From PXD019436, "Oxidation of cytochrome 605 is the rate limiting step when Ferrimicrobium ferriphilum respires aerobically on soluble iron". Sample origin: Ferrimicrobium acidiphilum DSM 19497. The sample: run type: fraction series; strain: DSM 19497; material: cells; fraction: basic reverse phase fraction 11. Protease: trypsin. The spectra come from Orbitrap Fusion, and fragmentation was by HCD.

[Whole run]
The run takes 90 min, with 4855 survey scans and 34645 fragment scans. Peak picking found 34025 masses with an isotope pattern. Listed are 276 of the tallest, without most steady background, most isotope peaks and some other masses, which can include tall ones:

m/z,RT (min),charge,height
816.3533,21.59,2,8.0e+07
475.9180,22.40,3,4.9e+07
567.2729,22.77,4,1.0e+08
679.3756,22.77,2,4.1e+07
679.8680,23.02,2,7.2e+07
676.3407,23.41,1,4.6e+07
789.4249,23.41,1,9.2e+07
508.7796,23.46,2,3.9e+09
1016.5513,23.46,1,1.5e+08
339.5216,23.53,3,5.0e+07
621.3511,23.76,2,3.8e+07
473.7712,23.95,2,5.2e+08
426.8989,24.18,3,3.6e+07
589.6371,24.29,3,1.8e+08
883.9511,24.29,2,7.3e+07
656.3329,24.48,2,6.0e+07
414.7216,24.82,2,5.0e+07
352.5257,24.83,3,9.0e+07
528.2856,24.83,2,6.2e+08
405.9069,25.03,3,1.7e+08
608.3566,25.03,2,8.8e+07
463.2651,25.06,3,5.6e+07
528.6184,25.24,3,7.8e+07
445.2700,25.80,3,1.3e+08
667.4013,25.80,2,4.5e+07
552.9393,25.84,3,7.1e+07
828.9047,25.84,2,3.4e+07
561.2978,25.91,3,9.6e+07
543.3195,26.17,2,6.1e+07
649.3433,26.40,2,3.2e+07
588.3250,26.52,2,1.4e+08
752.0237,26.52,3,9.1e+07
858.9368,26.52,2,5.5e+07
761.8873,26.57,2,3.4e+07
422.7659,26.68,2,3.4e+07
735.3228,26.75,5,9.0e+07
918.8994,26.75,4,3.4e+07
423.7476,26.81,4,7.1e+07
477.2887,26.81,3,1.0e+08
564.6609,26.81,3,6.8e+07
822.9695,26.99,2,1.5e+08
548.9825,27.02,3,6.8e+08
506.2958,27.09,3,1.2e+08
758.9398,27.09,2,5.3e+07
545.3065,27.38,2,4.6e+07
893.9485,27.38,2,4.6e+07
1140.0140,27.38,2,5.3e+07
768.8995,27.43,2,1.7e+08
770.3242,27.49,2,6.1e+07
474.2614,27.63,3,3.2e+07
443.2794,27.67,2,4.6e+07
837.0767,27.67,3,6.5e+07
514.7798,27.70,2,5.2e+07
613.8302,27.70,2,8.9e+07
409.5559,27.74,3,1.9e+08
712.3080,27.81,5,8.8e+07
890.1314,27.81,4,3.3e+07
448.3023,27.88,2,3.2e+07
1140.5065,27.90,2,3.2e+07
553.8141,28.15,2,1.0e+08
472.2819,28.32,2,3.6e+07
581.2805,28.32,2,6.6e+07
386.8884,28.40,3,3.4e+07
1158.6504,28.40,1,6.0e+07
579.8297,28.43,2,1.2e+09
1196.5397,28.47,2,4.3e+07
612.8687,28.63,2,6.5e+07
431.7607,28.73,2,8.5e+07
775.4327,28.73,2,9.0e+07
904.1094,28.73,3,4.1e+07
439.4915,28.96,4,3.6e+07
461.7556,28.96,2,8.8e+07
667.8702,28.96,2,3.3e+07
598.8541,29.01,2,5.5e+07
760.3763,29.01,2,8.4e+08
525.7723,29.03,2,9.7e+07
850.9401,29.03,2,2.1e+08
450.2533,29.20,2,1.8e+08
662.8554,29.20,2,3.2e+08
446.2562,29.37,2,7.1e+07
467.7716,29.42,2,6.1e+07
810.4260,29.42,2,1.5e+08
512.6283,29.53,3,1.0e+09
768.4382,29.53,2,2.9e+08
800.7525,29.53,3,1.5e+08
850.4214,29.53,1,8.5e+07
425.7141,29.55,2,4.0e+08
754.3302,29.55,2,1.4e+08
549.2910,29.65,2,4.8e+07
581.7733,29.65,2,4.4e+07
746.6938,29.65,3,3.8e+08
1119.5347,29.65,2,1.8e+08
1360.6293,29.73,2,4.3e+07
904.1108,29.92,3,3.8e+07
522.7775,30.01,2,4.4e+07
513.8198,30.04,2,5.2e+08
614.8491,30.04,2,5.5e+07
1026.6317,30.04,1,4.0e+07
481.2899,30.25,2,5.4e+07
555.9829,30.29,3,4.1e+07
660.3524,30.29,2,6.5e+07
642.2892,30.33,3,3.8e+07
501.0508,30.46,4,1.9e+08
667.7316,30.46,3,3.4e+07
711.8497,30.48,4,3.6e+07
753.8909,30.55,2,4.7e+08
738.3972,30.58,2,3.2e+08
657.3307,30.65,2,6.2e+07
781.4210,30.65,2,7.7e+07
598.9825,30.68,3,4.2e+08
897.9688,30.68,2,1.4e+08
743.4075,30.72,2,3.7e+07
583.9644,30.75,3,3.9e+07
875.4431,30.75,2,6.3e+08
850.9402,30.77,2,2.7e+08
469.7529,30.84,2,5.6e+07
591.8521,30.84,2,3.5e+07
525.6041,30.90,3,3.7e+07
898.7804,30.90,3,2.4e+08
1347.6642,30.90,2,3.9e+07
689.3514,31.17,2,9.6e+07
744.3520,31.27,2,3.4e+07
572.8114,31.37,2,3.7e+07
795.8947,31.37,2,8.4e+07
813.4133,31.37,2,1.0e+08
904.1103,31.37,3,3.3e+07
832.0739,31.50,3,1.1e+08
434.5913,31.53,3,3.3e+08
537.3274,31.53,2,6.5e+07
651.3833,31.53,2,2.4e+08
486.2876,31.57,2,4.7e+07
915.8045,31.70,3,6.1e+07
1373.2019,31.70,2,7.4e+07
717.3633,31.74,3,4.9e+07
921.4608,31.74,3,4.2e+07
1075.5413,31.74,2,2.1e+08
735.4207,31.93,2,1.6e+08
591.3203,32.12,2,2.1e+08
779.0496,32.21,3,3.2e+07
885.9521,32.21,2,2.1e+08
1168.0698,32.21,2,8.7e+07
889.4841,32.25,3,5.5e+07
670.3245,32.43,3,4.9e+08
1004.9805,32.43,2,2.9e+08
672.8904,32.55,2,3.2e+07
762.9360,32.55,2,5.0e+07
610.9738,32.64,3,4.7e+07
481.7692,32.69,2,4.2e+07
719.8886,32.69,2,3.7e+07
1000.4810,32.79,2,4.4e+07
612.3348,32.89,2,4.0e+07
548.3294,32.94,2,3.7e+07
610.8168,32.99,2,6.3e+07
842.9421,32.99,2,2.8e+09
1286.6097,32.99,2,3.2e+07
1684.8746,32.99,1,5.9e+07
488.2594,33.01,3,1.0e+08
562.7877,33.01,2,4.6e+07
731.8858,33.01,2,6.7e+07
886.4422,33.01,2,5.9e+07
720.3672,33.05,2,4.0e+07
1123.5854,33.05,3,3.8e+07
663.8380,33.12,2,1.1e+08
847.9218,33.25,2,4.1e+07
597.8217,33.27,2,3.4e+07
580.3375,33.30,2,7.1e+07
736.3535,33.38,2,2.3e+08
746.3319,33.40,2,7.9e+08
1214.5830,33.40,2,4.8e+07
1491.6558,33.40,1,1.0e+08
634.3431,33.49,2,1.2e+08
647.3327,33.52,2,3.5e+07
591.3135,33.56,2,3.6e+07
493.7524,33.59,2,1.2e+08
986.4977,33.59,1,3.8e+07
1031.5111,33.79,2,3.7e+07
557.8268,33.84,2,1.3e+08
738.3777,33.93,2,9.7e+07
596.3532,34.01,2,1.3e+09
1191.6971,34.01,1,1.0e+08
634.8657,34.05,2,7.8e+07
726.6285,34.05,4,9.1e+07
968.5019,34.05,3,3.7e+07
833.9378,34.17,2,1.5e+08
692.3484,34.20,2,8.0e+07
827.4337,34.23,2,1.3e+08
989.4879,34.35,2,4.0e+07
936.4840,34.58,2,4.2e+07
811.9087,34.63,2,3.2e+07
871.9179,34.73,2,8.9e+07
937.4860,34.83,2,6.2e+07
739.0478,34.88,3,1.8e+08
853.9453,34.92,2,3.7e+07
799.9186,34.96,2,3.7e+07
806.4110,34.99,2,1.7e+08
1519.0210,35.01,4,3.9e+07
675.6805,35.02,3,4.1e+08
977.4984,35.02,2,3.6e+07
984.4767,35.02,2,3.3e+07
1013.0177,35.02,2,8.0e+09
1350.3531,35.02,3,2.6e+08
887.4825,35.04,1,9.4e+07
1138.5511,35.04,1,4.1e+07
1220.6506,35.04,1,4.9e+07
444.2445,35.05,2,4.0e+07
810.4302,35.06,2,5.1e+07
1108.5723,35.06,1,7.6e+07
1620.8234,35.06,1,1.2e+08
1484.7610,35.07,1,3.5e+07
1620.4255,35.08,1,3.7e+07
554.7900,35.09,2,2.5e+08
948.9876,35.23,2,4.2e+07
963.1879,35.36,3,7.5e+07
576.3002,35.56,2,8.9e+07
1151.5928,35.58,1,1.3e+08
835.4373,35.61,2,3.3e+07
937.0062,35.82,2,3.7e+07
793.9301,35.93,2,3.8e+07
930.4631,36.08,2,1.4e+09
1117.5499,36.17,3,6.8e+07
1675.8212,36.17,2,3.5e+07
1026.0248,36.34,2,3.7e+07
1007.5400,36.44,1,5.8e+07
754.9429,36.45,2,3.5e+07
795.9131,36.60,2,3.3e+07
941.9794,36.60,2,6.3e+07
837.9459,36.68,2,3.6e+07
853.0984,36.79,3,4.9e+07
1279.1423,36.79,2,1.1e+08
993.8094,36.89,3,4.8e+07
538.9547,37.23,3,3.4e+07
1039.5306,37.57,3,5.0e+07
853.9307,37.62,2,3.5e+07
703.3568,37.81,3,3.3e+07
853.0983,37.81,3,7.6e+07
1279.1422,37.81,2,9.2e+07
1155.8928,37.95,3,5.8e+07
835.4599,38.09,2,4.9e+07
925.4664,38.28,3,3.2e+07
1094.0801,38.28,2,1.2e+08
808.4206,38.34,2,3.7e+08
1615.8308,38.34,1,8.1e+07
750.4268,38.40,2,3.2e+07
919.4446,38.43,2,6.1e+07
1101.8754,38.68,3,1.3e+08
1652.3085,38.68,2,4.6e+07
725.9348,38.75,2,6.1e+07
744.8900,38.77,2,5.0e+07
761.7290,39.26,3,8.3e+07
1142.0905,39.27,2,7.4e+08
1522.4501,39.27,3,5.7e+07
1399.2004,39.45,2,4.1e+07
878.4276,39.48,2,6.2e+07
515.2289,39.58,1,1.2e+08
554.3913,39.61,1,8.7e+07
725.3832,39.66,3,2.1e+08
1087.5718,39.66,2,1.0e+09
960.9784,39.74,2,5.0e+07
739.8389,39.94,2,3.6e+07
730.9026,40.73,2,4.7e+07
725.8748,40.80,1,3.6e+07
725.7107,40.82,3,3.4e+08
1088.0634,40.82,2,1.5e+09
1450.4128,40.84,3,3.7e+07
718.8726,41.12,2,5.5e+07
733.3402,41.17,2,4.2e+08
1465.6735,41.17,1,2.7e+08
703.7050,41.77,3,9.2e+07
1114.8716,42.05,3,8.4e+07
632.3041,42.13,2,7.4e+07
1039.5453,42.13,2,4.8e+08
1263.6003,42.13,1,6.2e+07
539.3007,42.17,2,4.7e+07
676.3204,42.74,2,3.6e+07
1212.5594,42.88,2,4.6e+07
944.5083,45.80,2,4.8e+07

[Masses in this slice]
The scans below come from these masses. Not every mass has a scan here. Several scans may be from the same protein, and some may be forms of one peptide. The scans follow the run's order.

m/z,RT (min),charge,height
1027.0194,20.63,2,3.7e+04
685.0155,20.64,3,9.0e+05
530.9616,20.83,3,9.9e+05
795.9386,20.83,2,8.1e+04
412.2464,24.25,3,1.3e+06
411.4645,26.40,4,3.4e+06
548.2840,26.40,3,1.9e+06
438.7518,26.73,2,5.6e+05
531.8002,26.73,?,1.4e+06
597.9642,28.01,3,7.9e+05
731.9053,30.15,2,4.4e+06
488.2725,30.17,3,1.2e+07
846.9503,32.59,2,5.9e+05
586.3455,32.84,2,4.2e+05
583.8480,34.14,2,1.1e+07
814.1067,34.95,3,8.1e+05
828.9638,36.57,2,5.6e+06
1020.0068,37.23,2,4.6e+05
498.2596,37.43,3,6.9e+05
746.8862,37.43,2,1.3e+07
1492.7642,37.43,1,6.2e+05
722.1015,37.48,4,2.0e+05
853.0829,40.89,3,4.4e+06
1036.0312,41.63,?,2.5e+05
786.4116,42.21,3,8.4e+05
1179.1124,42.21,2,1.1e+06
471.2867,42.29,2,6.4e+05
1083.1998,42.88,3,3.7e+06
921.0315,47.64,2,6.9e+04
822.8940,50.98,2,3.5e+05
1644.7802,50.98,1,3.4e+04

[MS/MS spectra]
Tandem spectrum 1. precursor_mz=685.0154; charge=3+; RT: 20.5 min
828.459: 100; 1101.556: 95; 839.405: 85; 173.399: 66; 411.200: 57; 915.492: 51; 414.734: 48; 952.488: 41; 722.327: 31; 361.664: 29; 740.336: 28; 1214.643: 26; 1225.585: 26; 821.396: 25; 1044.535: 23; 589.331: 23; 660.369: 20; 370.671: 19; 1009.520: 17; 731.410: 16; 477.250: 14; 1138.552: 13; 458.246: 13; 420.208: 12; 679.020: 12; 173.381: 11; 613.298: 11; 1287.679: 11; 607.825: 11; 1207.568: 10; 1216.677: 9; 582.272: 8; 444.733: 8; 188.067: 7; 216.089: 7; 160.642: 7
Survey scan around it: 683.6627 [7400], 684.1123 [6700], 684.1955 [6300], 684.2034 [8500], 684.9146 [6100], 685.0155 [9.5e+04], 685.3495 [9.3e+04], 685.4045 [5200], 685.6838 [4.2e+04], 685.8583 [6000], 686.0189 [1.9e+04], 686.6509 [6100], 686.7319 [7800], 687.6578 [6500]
Likeliest peptide: HASASQGTVIGESPAAGQSVAK [90%]
What each peak is: {"b8-H2O++": 361.664, "b8++": 370.671, "b9-H2O++": 411.200, "y9++": 414.734, "b9++": 420.208, "y10++": 458.246, "y6": 589.331, "y13++": 607.825, "b13++": 613.298, "y7": 660.369, "parent-H2O+++": 679.020, "b8-H2O": 722.327, "y8": 731.410, "b8": 740.336, "b9-H2O": 821.396, "y9": 828.459, "b9": 839.405, "y10": 915.492, "b10": 952.488, "y11": 1044.535, "y12": 1101.556, "b12": 1138.552, "b13-H2O": 1207.568, "y13": 1214.643, "b13": 1225.585}

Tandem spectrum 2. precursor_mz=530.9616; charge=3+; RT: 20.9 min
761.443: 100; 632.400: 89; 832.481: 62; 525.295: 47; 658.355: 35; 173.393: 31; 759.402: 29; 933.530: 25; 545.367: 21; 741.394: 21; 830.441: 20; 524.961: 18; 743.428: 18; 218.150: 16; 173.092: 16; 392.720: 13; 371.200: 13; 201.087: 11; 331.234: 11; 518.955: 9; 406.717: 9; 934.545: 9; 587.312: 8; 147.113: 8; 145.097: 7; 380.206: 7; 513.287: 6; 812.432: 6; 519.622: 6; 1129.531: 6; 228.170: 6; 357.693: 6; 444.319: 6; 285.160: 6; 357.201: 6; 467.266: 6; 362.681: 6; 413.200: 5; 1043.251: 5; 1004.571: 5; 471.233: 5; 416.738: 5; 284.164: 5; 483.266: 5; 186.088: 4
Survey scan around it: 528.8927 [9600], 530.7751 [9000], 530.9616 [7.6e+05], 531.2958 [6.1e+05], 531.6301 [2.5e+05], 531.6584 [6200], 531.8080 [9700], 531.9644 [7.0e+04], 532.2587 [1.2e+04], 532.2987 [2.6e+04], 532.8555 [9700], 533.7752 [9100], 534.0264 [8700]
Likeliest peptide: VKGQSSATAESTLLAK [99%]
What each peak is: {"internal-AT-CO": 145.097, "y1": 147.113, "internal-AT": 173.092, "internal-GQ": 186.088, "internal-AE": 201.087, "y2": 218.150, "b2": 228.170, "b6-H2O++": 285.160, "y3": 331.234, "b8-H2O++": 371.200, "b8++": 380.206, "b9-H2O++": 406.717, "y8++": 416.738, "y4": 444.319, "y9++": 467.266, "b10-H2O++": 471.233, "parent-H2O+++": 524.961, "parent-NH3+++": 525.295, "y5": 545.367, "b6": 587.312, "y6": 632.400, "b7": 658.355, "b8-H2O": 741.394, "y7-H2O": 743.428, "b8": 759.402, "y7": 761.443, "b9-H2O": 812.432, "b9": 830.441, "y8": 832.481, "y9": 933.530, "y10": 1004.571}

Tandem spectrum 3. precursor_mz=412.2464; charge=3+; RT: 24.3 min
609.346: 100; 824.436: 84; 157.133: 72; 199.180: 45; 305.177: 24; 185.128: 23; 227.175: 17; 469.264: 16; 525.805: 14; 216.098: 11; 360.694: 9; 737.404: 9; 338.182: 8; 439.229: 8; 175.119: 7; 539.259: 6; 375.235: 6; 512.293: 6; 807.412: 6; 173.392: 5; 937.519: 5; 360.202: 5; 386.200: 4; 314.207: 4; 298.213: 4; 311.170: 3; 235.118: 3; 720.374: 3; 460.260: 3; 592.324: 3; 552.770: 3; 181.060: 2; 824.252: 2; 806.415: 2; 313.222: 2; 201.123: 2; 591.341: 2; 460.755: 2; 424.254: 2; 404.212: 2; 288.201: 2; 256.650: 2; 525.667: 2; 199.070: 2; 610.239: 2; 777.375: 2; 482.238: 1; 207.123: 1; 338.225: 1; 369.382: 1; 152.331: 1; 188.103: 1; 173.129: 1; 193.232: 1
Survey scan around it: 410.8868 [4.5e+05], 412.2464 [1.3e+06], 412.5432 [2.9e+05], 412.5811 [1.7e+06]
Likeliest peptide: AILISQPHSLR [99%]
What each peak is: {"a2": 157.133, "internal-IS-CO": 173.129, "y1": 175.119, "b2": 185.128, "internal-SQ-CO": 188.103, "internal-IL-CO": 199.180, "internal-IS": 201.123, "internal-PH-CO": 207.123, "internal-SQ": 216.098, "internal-IL": 227.175, "internal-PH": 235.118, "y4++": 256.650, "y2": 288.201, "b3": 298.213, "y5++": 305.177, "internal-LIS": 314.207, "internal-HSL": 338.182, "y6-H2O++": 360.202, "y6-NH3++": 360.694, "y3": 375.235, "y7-NH3++": 404.212, "y8-H2O++": 460.260, "y8-NH3++": 460.755, "y8++": 469.264, "y4": 512.293, "y9++": 525.805, "y5-H2O": 591.341, "y5-NH3": 592.324, "y5": 609.346, "y6-NH3": 720.374, "y6": 737.404, "y7-NH3": 807.412, "y7": 824.436, "y8": 937.519}

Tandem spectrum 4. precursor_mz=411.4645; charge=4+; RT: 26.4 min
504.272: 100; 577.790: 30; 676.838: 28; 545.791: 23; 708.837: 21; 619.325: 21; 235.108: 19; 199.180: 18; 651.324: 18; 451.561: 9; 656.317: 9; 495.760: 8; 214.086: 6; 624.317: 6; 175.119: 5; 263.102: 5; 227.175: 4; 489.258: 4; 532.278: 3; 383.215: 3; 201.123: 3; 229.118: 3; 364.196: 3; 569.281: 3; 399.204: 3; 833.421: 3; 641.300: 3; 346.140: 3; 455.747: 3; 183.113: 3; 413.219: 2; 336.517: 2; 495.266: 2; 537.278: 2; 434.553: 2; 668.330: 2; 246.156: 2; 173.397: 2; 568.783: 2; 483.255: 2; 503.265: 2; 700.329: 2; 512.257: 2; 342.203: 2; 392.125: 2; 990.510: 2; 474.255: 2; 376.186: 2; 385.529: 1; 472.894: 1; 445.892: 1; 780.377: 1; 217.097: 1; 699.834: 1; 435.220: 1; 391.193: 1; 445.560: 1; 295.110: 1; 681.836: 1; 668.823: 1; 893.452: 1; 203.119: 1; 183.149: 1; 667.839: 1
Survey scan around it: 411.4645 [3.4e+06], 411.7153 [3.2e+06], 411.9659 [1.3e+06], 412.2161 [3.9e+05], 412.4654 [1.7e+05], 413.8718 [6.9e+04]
Likeliest peptide: LLDFM(+15.99)PIREEHAR [99%]
What each peak is: {"y1": 175.119, "a2": 199.180, "internal-LD-CO": 201.123, "b2": 227.175, "internal-LD": 229.118, "internal-DF-CO": 235.108, "y2": 246.156, "internal-DF": 263.102, "internal-FM(+15.99)": 295.110, "y8+++": 336.517, "b3": 342.203, "internal-LDF": 376.186, "y3": 383.215, "y9+++": 385.529, "y6++": 399.204, "y10+++": 434.553, "y7++": 455.747, "y11+++": 472.894, "y8-H2O++": 495.266, "y8-NH3++": 495.760, "y8++": 504.272, "y4": 512.257, "y9-CH4SO++": 545.791, "y9-H2O++": 568.783, "y9-NH3++": 569.281, "y9++": 577.790, "y10-CH4SO++": 619.325, "y5": 641.300, "y10++": 651.324, "y11-CH4SO++": 676.838, "y11-H2O++": 699.834, "y11-NH3++": 700.329, "y11++": 708.837, "y6-NH3": 780.377, "y7-NH3": 893.452, "y8-NH3": 990.510}

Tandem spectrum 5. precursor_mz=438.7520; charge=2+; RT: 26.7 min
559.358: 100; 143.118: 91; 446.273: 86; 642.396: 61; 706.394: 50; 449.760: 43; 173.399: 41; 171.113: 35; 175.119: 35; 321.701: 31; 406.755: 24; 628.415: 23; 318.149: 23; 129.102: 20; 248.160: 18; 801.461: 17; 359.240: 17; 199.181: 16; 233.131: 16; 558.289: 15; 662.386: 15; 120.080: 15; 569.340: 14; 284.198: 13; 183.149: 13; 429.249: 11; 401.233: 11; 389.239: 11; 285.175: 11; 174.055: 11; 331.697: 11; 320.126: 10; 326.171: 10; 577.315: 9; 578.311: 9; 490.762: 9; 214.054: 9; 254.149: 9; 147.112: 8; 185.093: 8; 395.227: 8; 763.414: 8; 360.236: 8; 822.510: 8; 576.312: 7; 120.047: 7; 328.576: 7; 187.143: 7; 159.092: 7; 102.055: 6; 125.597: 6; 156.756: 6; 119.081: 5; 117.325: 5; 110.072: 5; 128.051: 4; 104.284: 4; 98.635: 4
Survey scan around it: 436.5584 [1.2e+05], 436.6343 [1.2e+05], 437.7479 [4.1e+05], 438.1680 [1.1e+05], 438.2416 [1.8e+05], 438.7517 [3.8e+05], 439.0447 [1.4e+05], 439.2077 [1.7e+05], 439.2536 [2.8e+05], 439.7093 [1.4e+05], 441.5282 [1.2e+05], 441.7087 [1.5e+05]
Likeliest peptide: GLM(+15.99)ISAIR [98%]
What each peak is: {"a2": 143.118, "b2": 171.113, "y1": 175.119, "b3-CH4SO": 254.149, "b3": 318.149, "y3": 359.240, "y7-H2O++": 401.233, "parent-CH4SO++": 406.755, "y4-NH3": 429.249, "y4": 446.273, "y5": 559.358, "y6-CH4SO": 642.396, "y6": 706.394, "y7-H2O": 801.461}

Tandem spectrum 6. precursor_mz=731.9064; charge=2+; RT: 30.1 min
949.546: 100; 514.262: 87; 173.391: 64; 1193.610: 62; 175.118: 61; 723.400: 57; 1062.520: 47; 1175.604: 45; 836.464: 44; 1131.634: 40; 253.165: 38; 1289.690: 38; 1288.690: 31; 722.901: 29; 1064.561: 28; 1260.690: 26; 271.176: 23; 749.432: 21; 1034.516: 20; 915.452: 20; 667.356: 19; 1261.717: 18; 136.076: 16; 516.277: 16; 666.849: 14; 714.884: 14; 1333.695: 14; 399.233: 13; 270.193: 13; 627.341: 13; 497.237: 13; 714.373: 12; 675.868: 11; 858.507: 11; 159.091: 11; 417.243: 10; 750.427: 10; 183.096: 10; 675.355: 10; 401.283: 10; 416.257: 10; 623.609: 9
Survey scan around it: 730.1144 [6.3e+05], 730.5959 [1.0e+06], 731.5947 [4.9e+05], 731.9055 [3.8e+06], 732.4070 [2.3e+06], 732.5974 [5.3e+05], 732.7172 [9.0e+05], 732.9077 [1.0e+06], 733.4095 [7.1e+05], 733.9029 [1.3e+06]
Likeliest peptide: IREDLSSGGFILR [99%]
What each peak is: {"y1": 175.118, "b2-NH3": 253.165, "b2": 270.193, "y2-NH3": 271.176, "b3": 399.233, "y3": 401.283, "b4-NH3": 497.237, "b4": 514.262, "b5": 627.341, "y12-NH3++": 666.849, "y12-NH3++ isotope": 667.356, "y12++": 675.355, "b6": 714.373, "parent-H2O++": 722.901, "parent-NH3++": 723.400, "y7": 749.432, "y8": 836.464, "b9": 915.452, "y9": 949.546, "b10": 1062.520, "y10": 1064.561, "b11": 1175.604, "y11": 1193.610, "a12": 1260.690, "b12": 1288.690, "b12 isotope": 1289.690}

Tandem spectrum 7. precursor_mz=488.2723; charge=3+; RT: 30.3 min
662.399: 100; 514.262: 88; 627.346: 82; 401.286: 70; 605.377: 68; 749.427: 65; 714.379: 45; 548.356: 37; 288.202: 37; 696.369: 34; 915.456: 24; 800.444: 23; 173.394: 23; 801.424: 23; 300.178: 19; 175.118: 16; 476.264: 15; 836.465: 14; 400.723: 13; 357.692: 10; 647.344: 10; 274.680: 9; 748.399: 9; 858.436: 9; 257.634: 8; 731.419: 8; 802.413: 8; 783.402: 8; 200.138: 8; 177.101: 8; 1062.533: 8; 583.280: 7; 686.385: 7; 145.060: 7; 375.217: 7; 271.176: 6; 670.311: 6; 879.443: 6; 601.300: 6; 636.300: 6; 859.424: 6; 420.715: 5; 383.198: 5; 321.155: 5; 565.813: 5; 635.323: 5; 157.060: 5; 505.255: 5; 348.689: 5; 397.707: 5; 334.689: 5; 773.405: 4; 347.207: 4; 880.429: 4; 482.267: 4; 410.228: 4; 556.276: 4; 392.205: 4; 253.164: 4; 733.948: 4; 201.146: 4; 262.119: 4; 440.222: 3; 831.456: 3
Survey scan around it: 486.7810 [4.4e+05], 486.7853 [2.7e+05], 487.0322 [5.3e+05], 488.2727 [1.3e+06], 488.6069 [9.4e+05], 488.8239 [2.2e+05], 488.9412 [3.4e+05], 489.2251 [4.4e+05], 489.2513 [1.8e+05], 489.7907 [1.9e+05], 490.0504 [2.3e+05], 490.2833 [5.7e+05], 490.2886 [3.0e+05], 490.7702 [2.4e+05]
The same neutral mass as scan 6, at another charge and at about the same time. Shared peaks include scan 6's b5, b6, b9, b10, y1, y3, y7 and y8.
Likeliest peptide: IREDLSSGGFILR [99%]
What each peak is: {"internal-SG": 145.060, "y1": 175.118, "y3++": 201.146, "b2-NH3": 253.164, "b4++": 257.634, "internal-GGF": 262.119, "y2-NH3": 271.176, "y4++": 274.680, "y2": 288.202, "b6-H2O++": 348.689, "b6++": 357.692, "y7++": 375.217, "b7-H2O++": 392.205, "y3": 401.286, "y8-NH3++": 410.228, "b8-H2O++": 420.715, "parent-H2O+++": 482.267, "b4": 514.262, "y4": 548.356, "y5": 605.377, "b5": 627.346, "y6": 662.399, "a6": 686.385, "b6-H2O": 696.369, "b6": 714.379, "y7-H2O": 731.419, "y7": 749.427, "b7-H2O": 783.402, "b7": 801.424, "y8": 836.465, "b8": 858.436, "b9": 915.456, "b10": 1062.533}

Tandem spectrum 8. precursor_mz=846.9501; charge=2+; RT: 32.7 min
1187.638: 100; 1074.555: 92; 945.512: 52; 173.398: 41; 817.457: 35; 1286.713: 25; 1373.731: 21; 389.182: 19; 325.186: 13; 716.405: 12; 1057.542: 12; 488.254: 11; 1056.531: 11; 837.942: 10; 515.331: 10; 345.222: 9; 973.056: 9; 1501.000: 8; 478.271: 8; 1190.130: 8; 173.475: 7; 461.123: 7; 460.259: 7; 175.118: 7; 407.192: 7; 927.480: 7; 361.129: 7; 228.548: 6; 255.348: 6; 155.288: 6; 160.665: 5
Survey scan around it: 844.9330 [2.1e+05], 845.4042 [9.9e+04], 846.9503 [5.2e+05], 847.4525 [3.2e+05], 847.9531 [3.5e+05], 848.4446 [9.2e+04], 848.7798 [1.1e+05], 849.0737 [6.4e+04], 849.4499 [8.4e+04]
Likeliest peptide: VGYSVLEQTNSGIGLR [99%]
What each peak is: {"y1": 175.118, "y3": 345.222, "b4-H2O": 389.182, "b4": 407.192, "b5-H2O": 488.254, "y5": 515.331, "y7": 716.405, "y8": 817.457, "parent-H2O++": 837.942, "y9": 945.512, "y10": 1074.555, "y11": 1187.638, "y12": 1286.713, "y13": 1373.731}

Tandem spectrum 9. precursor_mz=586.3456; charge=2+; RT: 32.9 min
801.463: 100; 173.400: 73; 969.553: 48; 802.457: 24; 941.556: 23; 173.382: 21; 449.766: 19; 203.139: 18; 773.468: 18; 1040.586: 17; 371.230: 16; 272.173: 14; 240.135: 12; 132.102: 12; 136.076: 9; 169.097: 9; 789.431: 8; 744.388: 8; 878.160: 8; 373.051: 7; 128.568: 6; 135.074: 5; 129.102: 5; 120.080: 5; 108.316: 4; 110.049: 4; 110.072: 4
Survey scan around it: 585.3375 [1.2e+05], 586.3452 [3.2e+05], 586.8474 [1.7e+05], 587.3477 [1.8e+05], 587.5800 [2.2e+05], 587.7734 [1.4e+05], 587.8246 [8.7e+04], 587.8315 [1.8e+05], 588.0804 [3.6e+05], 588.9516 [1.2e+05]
Likeliest peptide: SLLRPAYPAAL [80%]
What each peak is: {"y1": 132.102, "imm Y": 136.076, "internal-PA": 169.097, "y2": 203.139, "internal-PAA": 240.135, "y4": 371.230, "b8++": 449.766, "a7": 773.468, "b7": 801.463, "a9": 941.556, "b9": 969.553, "b10": 1040.586}

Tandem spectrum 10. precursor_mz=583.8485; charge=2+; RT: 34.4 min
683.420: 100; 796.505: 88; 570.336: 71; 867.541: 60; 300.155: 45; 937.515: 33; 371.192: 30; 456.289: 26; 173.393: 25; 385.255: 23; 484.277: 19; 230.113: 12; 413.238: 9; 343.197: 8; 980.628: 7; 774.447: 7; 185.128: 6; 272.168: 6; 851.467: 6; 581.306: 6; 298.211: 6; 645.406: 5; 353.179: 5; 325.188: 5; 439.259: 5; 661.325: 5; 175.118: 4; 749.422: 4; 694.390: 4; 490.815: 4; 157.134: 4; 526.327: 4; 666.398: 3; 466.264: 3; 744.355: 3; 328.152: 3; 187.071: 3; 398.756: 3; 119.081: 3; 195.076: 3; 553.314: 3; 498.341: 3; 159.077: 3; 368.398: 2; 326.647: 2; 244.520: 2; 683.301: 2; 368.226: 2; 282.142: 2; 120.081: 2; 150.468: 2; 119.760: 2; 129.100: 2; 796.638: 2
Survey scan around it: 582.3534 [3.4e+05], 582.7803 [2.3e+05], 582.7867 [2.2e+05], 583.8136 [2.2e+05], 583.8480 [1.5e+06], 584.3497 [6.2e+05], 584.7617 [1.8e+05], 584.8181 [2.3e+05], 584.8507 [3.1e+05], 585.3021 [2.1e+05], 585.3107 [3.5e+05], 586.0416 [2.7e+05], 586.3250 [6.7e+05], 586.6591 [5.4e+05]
Likeliest peptide: ADLALLNAPLR [99%]
What each peak is: {"internal-LA-CO": 157.134, "a2": 159.077, "y1": 175.118, "internal-LA": 185.128, "b2": 187.071, "b3-H2O": 282.142, "internal-LAL": 298.211, "b3": 300.155, "a4": 343.197, "b4-H2O": 353.179, "y3-NH3": 368.226, "b4": 371.192, "y3": 385.255, "y7++": 398.756, "internal-DLAL": 413.238, "y4": 456.289, "b5-H2O": 466.264, "b5": 484.277, "y9++": 490.815, "y5-NH3": 553.314, "y5": 570.336, "y6-NH3": 666.398, "y6": 683.420, "y7": 796.505, "y8": 867.541, "y9": 980.628}
Looks chimeric with: TQYEFLLPR [z=2] - b2 230.113, y4 498.341, y5 645.406, y6 774.447, y7 937.515

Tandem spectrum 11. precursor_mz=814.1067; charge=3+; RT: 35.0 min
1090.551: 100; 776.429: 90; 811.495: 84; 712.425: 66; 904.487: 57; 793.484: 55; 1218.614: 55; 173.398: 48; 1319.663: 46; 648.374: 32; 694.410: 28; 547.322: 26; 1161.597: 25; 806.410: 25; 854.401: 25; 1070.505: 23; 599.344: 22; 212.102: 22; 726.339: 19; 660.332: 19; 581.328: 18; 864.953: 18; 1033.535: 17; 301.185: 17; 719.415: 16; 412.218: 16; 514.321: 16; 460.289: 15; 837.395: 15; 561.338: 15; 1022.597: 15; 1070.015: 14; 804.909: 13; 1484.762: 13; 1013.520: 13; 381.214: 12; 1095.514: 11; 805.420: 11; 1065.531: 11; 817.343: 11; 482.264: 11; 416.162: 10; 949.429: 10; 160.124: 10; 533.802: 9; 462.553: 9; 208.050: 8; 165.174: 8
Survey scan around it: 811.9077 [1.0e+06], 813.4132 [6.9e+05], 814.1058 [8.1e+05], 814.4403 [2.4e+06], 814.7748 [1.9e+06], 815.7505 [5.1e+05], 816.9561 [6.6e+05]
Likeliest peptide: PTVTTVLVPNVTGAGEQGATSALTR [99%]
What each peak is: {"internal-PN": 212.102, "b4-H2O": 381.214, "y4": 460.289, "b5-H2O": 482.264, "y5": 547.322, "b6-H2O": 581.328, "b6": 599.344, "y6": 648.374, "y14++": 660.332, "b7-H2O": 694.410, "b7": 712.425, "y7": 719.415, "y8": 776.429, "b8-H2O": 793.484, "y17-H2O++": 806.410, "b8": 811.495, "y18++": 864.953, "y9": 904.487, "b10": 1022.597, "y10": 1033.535, "y11": 1090.551, "y12": 1161.597, "y13": 1218.614, "y14": 1319.663}

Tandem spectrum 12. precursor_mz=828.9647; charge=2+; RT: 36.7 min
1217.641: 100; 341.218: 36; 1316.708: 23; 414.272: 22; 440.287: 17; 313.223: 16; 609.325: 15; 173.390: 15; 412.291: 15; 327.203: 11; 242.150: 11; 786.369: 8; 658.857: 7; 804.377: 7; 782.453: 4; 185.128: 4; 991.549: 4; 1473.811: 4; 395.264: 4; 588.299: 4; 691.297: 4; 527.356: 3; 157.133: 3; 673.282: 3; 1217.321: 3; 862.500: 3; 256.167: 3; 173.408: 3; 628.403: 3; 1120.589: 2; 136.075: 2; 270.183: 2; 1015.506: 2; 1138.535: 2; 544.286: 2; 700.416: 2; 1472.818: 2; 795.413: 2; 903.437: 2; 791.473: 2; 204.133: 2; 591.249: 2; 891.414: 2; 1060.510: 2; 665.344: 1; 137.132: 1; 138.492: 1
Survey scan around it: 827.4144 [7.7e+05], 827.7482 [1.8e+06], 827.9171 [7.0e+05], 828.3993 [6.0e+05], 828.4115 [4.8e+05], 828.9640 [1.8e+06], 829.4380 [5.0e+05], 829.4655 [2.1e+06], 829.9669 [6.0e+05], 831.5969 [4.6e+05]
Likeliest peptide: ALGVVPEEAYTIPLGK [99%]
What each peak is: {"imm Y": 136.075, "a2": 157.133, "b2": 185.128, "y2": 204.133, "b3": 242.150, "internal-GVV": 256.167, "internal-LGV": 270.183, "a4": 313.223, "b4": 341.218, "a5": 412.291, "y4": 414.272, "b5": 440.287, "y5": 527.356, "y11++": 609.325, "y6": 628.403, "y12++": 658.857, "internal-PEEAYT": 691.297, "y7": 791.473, "y8": 862.500, "y9": 991.549, "y10": 1120.589, "y11": 1217.641, "y12": 1316.708}

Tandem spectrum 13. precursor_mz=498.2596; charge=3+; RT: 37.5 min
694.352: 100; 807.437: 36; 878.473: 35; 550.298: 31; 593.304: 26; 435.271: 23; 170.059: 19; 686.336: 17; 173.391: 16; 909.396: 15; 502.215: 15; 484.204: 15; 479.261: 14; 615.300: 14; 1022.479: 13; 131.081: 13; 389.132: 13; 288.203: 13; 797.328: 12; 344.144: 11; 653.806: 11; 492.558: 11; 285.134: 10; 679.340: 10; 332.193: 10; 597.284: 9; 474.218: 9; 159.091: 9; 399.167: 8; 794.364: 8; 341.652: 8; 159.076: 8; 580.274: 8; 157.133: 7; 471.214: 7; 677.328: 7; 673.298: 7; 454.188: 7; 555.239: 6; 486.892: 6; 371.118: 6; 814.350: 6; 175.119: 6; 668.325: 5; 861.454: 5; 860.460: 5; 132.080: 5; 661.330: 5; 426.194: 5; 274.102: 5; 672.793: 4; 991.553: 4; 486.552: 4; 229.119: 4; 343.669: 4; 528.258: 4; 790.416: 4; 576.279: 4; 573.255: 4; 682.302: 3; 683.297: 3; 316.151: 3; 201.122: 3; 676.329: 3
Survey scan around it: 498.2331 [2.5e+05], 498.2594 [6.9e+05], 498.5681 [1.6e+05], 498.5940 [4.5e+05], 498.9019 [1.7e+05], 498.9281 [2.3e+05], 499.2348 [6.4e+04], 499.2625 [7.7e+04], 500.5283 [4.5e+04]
Likeliest peptide: SADDLLAITNFGQK [99%]
What each peak is: {"a2": 131.081, "b2": 159.076, "internal-DL-CO": 201.122, "internal-DL": 229.119, "b3": 274.102, "y3": 332.193, "internal-DDL": 344.144, "b4-H2O": 371.118, "b4": 389.132, "a5": 474.218, "y4": 479.261, "b5-H2O": 484.204, "b5": 502.215, "y5-NH3": 576.279, "y5": 593.304, "b6-H2O": 597.284, "b6": 615.300, "b7-H2O": 668.325, "y6-NH3": 677.328, "b7": 686.336, "y6": 694.352, "y7-NH3": 790.416, "y7": 807.437, "y8-H2O": 860.460, "y8-NH3": 861.454, "y8": 878.473, "y9": 991.553}

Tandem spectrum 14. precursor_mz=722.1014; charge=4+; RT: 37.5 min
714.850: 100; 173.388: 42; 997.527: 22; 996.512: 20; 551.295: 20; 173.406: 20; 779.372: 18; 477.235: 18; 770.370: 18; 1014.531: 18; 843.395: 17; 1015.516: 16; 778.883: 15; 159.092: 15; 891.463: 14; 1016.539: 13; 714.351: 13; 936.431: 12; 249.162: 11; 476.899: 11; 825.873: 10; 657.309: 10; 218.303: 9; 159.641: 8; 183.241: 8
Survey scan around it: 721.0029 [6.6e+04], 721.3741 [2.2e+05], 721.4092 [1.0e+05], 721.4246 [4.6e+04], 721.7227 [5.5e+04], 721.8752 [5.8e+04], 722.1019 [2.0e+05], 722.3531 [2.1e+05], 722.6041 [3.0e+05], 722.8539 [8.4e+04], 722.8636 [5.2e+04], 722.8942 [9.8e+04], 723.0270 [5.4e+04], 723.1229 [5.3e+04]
Likeliest peptide: YLTDHVVSVWEQPDDGIWEIRGDR [60%]
What each peak is: {"imm W": 159.092, "a2": 249.162, "y12+++": 476.899, "y12+++ isotope": 477.235, "y9++": 551.295, "y11-H2O++": 657.309, "y12++": 714.850, "y13-NH3++": 770.370, "y13++": 778.883, "y14++": 843.395, "y15++": 936.431, "b9-H2O": 996.512, "b9": 1014.531}

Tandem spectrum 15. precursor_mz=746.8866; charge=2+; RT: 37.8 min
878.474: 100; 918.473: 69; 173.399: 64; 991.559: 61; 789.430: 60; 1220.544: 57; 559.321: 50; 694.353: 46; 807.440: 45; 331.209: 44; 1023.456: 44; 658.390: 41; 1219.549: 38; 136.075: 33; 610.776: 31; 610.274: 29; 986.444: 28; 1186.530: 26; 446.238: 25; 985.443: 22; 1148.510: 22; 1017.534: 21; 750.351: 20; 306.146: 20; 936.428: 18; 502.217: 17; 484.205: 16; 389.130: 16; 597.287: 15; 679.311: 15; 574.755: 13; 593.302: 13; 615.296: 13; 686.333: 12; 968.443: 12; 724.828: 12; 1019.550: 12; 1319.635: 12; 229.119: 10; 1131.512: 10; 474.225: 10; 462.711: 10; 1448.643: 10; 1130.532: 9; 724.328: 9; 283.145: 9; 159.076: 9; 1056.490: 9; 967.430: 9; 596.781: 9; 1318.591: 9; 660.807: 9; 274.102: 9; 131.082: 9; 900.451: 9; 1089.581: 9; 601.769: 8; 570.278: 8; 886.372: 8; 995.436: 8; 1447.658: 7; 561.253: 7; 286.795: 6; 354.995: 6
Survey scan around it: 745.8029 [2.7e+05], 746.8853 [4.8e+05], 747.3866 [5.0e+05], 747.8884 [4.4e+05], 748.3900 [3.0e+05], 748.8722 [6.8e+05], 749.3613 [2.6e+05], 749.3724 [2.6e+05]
Same neutral mass as scan 13, in a different charge state and at about the same time. Shared peaks include scan 13's b5, b6, b7, y5, y6, y7, y8 and y9.
Likeliest peptide: SADDLLAITNFGQK [98%]
What each peak is: {"a2": 131.082, "b2": 159.076, "b3": 274.102, "b4": 389.130, "b5-H2O": 484.205, "b5": 502.217, "y5": 593.302, "b6-H2O": 597.287, "b6": 615.296, "b7": 686.333, "y6": 694.353, "y7-H2O": 789.430, "y7": 807.440, "y8": 878.474, "b9": 900.451, "y9": 991.559}
Looks chimeric with: FGEGPHSSSVYAVEMVIDGVR [z=3] - y3 331.209, y4 446.238, y5 559.321, y6 658.390, b9 886.372, y8 918.473, b10 985.443, y9 1017.534

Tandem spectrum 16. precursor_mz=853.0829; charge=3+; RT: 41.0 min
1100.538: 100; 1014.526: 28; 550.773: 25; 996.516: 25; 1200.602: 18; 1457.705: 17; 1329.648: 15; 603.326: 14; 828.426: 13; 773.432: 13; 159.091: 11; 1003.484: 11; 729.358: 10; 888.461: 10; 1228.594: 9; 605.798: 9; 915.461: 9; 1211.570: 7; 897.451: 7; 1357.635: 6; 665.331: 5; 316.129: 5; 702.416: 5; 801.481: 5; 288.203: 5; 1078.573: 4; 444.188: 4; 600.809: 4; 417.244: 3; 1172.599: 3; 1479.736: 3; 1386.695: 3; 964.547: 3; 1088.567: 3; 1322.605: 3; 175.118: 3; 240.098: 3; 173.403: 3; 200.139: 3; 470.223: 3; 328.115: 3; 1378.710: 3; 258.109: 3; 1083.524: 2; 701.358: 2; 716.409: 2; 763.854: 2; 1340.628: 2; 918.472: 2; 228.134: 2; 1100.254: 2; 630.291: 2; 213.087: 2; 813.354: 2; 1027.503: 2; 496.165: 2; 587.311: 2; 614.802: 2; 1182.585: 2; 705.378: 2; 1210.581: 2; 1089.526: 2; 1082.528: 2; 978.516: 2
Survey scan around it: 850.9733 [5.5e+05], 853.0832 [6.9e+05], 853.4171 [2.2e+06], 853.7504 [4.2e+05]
Likeliest peptide: YLTDHVVSVWEQPDDGIWEIR [99%]
What each peak is: {"imm W": 159.091, "y1": 175.118, "internal-PD": 213.087, "internal-EQ-H2O": 240.098, "internal-EQ": 258.109, "y2": 288.203, "internal-WE": 316.129, "internal-PDD": 328.115, "y3": 417.244, "internal-WEQ": 444.188, "y9++": 550.773, "b10++": 600.809, "y4": 603.326, "y10-H2O++": 605.798, "y10++": 614.802, "b5": 630.291, "b11++": 665.331, "a6": 701.358, "y5": 716.409, "b6": 729.358, "y12-NH3++": 763.854, "y6": 773.432, "b7": 828.426, "y7": 888.461, "b8-H2O": 897.451, "b8": 915.461, "b9-H2O": 996.516, "y8": 1003.484, "b9": 1014.526, "y9-H2O": 1082.528, "y9": 1100.538, "b10-H2O": 1182.585, "b10": 1200.602, "y10-H2O": 1210.581, "y10-NH3": 1211.570, "y10": 1228.594, "b11": 1329.648, "y11": 1357.635, "b12": 1457.705}

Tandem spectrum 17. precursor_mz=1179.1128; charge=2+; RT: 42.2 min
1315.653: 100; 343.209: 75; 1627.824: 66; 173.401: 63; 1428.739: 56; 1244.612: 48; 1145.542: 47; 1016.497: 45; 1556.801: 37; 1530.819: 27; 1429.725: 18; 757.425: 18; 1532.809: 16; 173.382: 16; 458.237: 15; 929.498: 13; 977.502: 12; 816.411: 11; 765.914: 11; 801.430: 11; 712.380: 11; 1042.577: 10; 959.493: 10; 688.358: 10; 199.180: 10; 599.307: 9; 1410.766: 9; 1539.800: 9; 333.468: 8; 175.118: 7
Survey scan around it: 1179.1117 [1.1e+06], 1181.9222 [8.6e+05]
Likeliest peptide: LITSDSIAQLAVEGSDSIVDPAR [99%]
What each peak is: {"y1": 175.118, "a2": 199.180, "y3": 343.209, "y4": 458.237, "b6-H2O": 599.307, "b7-H2O": 712.380, "y7": 757.425, "b8": 801.430, "b9": 929.498, "y9": 959.493, "y10": 1016.497, "b10": 1042.577, "y11": 1145.542, "y12": 1244.612, "y13": 1315.653, "y14": 1428.739, "y15": 1556.801, "y16": 1627.824}

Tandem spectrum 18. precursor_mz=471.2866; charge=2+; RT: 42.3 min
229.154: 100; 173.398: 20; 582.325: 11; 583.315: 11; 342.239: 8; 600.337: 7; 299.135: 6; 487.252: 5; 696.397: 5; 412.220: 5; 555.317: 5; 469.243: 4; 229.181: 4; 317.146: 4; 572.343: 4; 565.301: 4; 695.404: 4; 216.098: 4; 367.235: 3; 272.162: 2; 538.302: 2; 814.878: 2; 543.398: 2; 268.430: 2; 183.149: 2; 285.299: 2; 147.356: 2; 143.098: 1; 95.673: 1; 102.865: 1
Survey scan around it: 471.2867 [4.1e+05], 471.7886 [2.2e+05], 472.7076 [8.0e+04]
Likeliest peptide: TNTIGIIPI [99%]
What each peak is: {"b2": 216.098, "y2": 229.154, "internal-TIG": 272.162, "b3-H2O": 299.135, "b3": 317.146, "y3": 342.239, "b4-H2O": 412.220, "b5-H2O": 469.243, "b5": 487.252, "a6": 572.343, "b6-H2O": 582.325, "b6": 600.337, "b7-H2O": 695.404, "b7-NH3": 696.397}

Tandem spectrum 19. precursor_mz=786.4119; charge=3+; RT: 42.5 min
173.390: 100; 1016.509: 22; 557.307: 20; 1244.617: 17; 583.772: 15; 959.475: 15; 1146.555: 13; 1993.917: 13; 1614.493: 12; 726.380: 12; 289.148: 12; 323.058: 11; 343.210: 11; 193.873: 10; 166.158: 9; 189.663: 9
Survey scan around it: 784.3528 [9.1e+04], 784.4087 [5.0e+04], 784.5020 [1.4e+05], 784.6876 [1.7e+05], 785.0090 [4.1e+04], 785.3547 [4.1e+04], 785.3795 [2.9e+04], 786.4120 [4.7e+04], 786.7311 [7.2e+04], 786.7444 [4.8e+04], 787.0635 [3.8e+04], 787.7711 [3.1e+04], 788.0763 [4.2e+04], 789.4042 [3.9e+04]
The same neutral mass as scan 17, in a different charge state and at about the same time. Shared peaks include scan 17's y3, y9, y10 and y12.
Likeliest peptide: LITSDSIAQLAVEGSDSIVDPAR [60%]
What each peak is: {"y3": 343.210, "y5": 557.307, "y9": 959.475, "y10": 1016.509, "y12": 1244.617}

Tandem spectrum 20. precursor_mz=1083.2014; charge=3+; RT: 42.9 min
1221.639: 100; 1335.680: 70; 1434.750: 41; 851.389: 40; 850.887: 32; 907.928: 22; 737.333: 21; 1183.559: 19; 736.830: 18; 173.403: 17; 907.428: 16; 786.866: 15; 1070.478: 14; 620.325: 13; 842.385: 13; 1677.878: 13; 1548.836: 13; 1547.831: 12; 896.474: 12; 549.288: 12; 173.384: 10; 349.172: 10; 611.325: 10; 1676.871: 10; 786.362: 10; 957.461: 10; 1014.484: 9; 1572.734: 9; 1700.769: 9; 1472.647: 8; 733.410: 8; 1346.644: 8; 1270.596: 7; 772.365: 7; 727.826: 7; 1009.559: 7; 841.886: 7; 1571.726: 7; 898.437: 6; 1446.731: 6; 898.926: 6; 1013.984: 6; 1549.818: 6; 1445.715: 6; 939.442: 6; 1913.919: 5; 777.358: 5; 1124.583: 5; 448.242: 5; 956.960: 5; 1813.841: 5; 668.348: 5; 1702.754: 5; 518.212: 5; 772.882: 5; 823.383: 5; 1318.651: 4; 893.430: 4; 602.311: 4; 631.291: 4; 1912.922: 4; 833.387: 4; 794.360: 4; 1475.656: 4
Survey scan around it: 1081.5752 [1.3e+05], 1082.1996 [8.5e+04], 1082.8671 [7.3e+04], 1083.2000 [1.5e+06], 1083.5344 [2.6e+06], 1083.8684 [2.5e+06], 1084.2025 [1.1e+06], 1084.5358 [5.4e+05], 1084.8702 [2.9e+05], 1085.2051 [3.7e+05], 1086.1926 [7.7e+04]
Likeliest peptide: GPASVHAGDFMLSSDVEIVNPDLYLATVSDK [99%]
What each peak is: {"y3": 349.172, "y4": 448.242, "b6": 549.288, "b7-H2O": 602.311, "y11++": 611.325, "b7": 620.325, "y12++": 668.348, "b15-H2O++": 727.826, "y7": 733.410, "b15++": 736.830, "b15++ isotope": 737.333, "b16-H2O++": 777.358, "b16++": 786.362, "b16++ isotope": 786.866, "b17-H2O++": 841.886, "b17-H2O++ isotope": 842.385, "b17++": 850.887, "b17++ isotope": 851.389, "y8": 896.474, "b18++": 907.428, "b18++ isotope": 907.928, "b10": 939.442, "b19++": 956.960, "b19++ isotope": 957.461, "y9": 1009.559, "b20++": 1013.984, "b20++ isotope": 1014.484, "b11": 1070.478, "y10": 1124.583, "b12": 1183.559, "y11": 1221.639, "b13": 1270.596, "y12-NH3": 1318.651, "y12": 1335.680, "y13": 1434.750, "b15": 1472.647, "y14": 1547.831, "y14 isotope": 1548.836, "b16": 1571.726, "b16 isotope": 1572.734, "y15": 1676.871, "y15 isotope": 1677.878, "b17": 1700.769, "b18": 1813.841, "b19": 1912.922, "b19 isotope": 1913.919}

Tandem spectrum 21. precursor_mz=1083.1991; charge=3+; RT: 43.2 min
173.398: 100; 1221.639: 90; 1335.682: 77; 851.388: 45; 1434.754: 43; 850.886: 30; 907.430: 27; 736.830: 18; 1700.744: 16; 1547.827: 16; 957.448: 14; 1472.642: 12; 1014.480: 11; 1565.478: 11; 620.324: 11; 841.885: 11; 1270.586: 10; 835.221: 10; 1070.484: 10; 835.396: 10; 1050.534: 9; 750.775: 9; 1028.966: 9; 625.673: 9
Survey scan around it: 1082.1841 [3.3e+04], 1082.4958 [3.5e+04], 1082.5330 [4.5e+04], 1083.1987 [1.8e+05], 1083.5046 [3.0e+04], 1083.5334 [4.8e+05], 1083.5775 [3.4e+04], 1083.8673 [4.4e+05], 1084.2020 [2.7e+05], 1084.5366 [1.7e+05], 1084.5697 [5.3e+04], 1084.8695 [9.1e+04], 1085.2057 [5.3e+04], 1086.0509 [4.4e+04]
The same precursor as scan 20 and at about the same time. Recurring here: scan 20's b15++, b17, b17++, b18++, y11, y12, y13 and y14.
Likeliest peptide: GPASVHAGDFMLSSDVEIVNPDLYLATVSDK [90%]
What each peak is: {"b7": 620.324, "b15++": 736.830, "b17-H2O++": 841.885, "b17++": 850.886, "b17++ isotope": 851.388, "b18++": 907.430, "b11": 1070.484, "y11": 1221.639, "b13": 1270.586, "y12": 1335.682, "y13": 1434.754, "b15": 1472.642, "y14": 1547.827, "b17": 1700.744}

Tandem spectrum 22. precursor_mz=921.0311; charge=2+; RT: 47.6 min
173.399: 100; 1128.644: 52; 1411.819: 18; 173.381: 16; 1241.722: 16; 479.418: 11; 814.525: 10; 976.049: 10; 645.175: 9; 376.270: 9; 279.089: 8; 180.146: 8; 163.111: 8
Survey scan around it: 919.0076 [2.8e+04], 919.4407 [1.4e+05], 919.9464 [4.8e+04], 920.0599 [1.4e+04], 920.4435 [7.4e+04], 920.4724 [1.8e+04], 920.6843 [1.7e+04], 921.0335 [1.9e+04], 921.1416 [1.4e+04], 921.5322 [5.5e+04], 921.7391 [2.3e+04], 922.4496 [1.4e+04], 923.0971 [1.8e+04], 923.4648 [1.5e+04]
Likeliest peptide: TNTIGIIPIDAIFSPIR [60%]
What each peak is: {"y10": 1128.644, "y11": 1241.722, "y13": 1411.819}

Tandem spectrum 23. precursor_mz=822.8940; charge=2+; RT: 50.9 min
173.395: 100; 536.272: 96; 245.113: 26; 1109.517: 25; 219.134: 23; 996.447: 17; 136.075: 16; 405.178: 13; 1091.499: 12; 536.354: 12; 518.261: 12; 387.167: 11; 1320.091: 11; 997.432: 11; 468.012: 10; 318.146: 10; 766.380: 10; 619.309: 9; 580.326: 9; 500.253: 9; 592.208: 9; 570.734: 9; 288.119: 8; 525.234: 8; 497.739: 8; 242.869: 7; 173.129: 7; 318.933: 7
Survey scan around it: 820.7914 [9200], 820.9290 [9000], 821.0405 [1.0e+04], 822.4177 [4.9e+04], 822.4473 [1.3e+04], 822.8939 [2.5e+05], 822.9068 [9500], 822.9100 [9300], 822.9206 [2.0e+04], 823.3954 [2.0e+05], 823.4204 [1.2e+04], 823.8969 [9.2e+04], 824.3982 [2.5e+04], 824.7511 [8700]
Likeliest peptide: TEGLFAFDDIPGYSL [90%]
What each peak is: {"imm Y": 136.075, "y2": 219.134, "b3": 288.119, "internal-PGY": 318.146, "internal-PGYS": 405.178, "y5-H2O": 518.261, "y5": 536.272, "b6": 619.309, "b7": 766.380, "b10-H2O": 1091.499, "b10": 1109.517}

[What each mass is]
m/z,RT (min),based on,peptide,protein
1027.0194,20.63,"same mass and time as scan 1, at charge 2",HASASQGTVIGESPAAGQSVAK,pknB1
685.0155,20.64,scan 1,HASASQGTVIGESPAAGQSVAK,pknB1
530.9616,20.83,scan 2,VKGQSSATAESTLLAK,pknB1
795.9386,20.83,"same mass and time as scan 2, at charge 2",VKGQSSATAESTLLAK,pknB1
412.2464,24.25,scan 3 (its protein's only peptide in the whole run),AILISQPHSLR,iphP3 (rests on one peptide)
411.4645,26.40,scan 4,LLDFM(+15.99)PIREEHAR,Trehalase (A0A0D8FX71)
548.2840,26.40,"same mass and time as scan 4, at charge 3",LLDFM(+15.99)PIREEHAR,Trehalase (A0A0D8FX71)
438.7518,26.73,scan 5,GLM(+15.99)ISAIR,acoB
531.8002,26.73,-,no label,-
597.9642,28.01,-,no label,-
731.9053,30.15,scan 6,IREDLSSGGFILR,Trehalase (A0A0D8FX71)
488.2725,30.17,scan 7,IREDLSSGGFILR,Trehalase (A0A0D8FX71)
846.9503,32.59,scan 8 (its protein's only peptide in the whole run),VGYSVLEQTNSGIGLR,ruvC (rests on one peptide)
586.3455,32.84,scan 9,SLLRPAYPAAL (uncertain),"apc4, if the peptide is right"
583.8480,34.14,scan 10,ADLALLNAPLR,gmd
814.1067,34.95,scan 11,PTVTTVLVPNVTGAGEQGATSALTR,pknB1
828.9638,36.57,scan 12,ALGVVPEEAYTIPLGK,acoB
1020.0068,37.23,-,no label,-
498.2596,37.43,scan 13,SADDLLAITNFGQK,rpoA
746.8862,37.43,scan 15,SADDLLAITNFGQK,rpoA
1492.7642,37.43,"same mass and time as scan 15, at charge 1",SADDLLAITNFGQK,rpoA
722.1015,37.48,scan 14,YLTDHVVSVWEQPDDGIWEIRGDR (uncertain),"Trehalase (A0A0D8FX71), if the peptide is right"
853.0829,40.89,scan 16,YLTDHVVSVWEQPDDGIWEIR,Trehalase (A0A0D8FX71)
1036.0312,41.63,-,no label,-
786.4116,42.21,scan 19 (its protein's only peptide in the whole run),LITSDSIAQLAVEGSDSIVDPAR (uncertain),"ala, if the peptide is right (rests on one peptide)"
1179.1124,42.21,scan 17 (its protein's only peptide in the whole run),LITSDSIAQLAVEGSDSIVDPAR,ala (rests on one peptide)
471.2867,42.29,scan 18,TNTIGIIPI,rpoA
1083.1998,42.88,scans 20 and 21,GPASVHAGDFMLSSDVEIVNPDLYLATVSDK,rpoA
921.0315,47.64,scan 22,TNTIGIIPIDAIFSPIR (uncertain),"rpoA, if the peptide is right"
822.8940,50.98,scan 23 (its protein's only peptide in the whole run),TEGLFAFDDIPGYSL,icd1 (rests on one peptide)
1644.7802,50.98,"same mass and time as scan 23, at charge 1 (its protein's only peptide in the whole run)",TEGLFAFDDIPGYSL,icd1 (rests on one peptide)

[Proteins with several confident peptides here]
- Scans 1, 2 and 11: 3 peptides of non-specific serine/threonine protein kinase (pknB1, A0A0D8FTE6). These scans cover residues 368-392, 444-459 and 469-490 of its 660 residues.
- Scans 4, 6, 7 and 16: 3 peptides of Trehalase (FEAC_05640, A0A0D8FX71). These scans cover residues 87-99, 372-392 and 487-499 of its 595 residues. Scan 14 may belong here too.
- Scans 5 and 12: 2 peptides of Acetoin:2,6-dichlorophenolindophenol oxidoreductase subunit beta (acoB, A0A0D8FYN8). These scans cover residues 168-175 and 200-215 of its 345 residues.
- Scans 13, 15, 18, 20 and 21: 3 peptides of DNA-directed RNA polymerase subunit alpha (rpoA, A0A0D8FWV2). These scans cover residues 102-132, 156-164 and 279-292 of its 312 residues. Scan 22 may belong here too.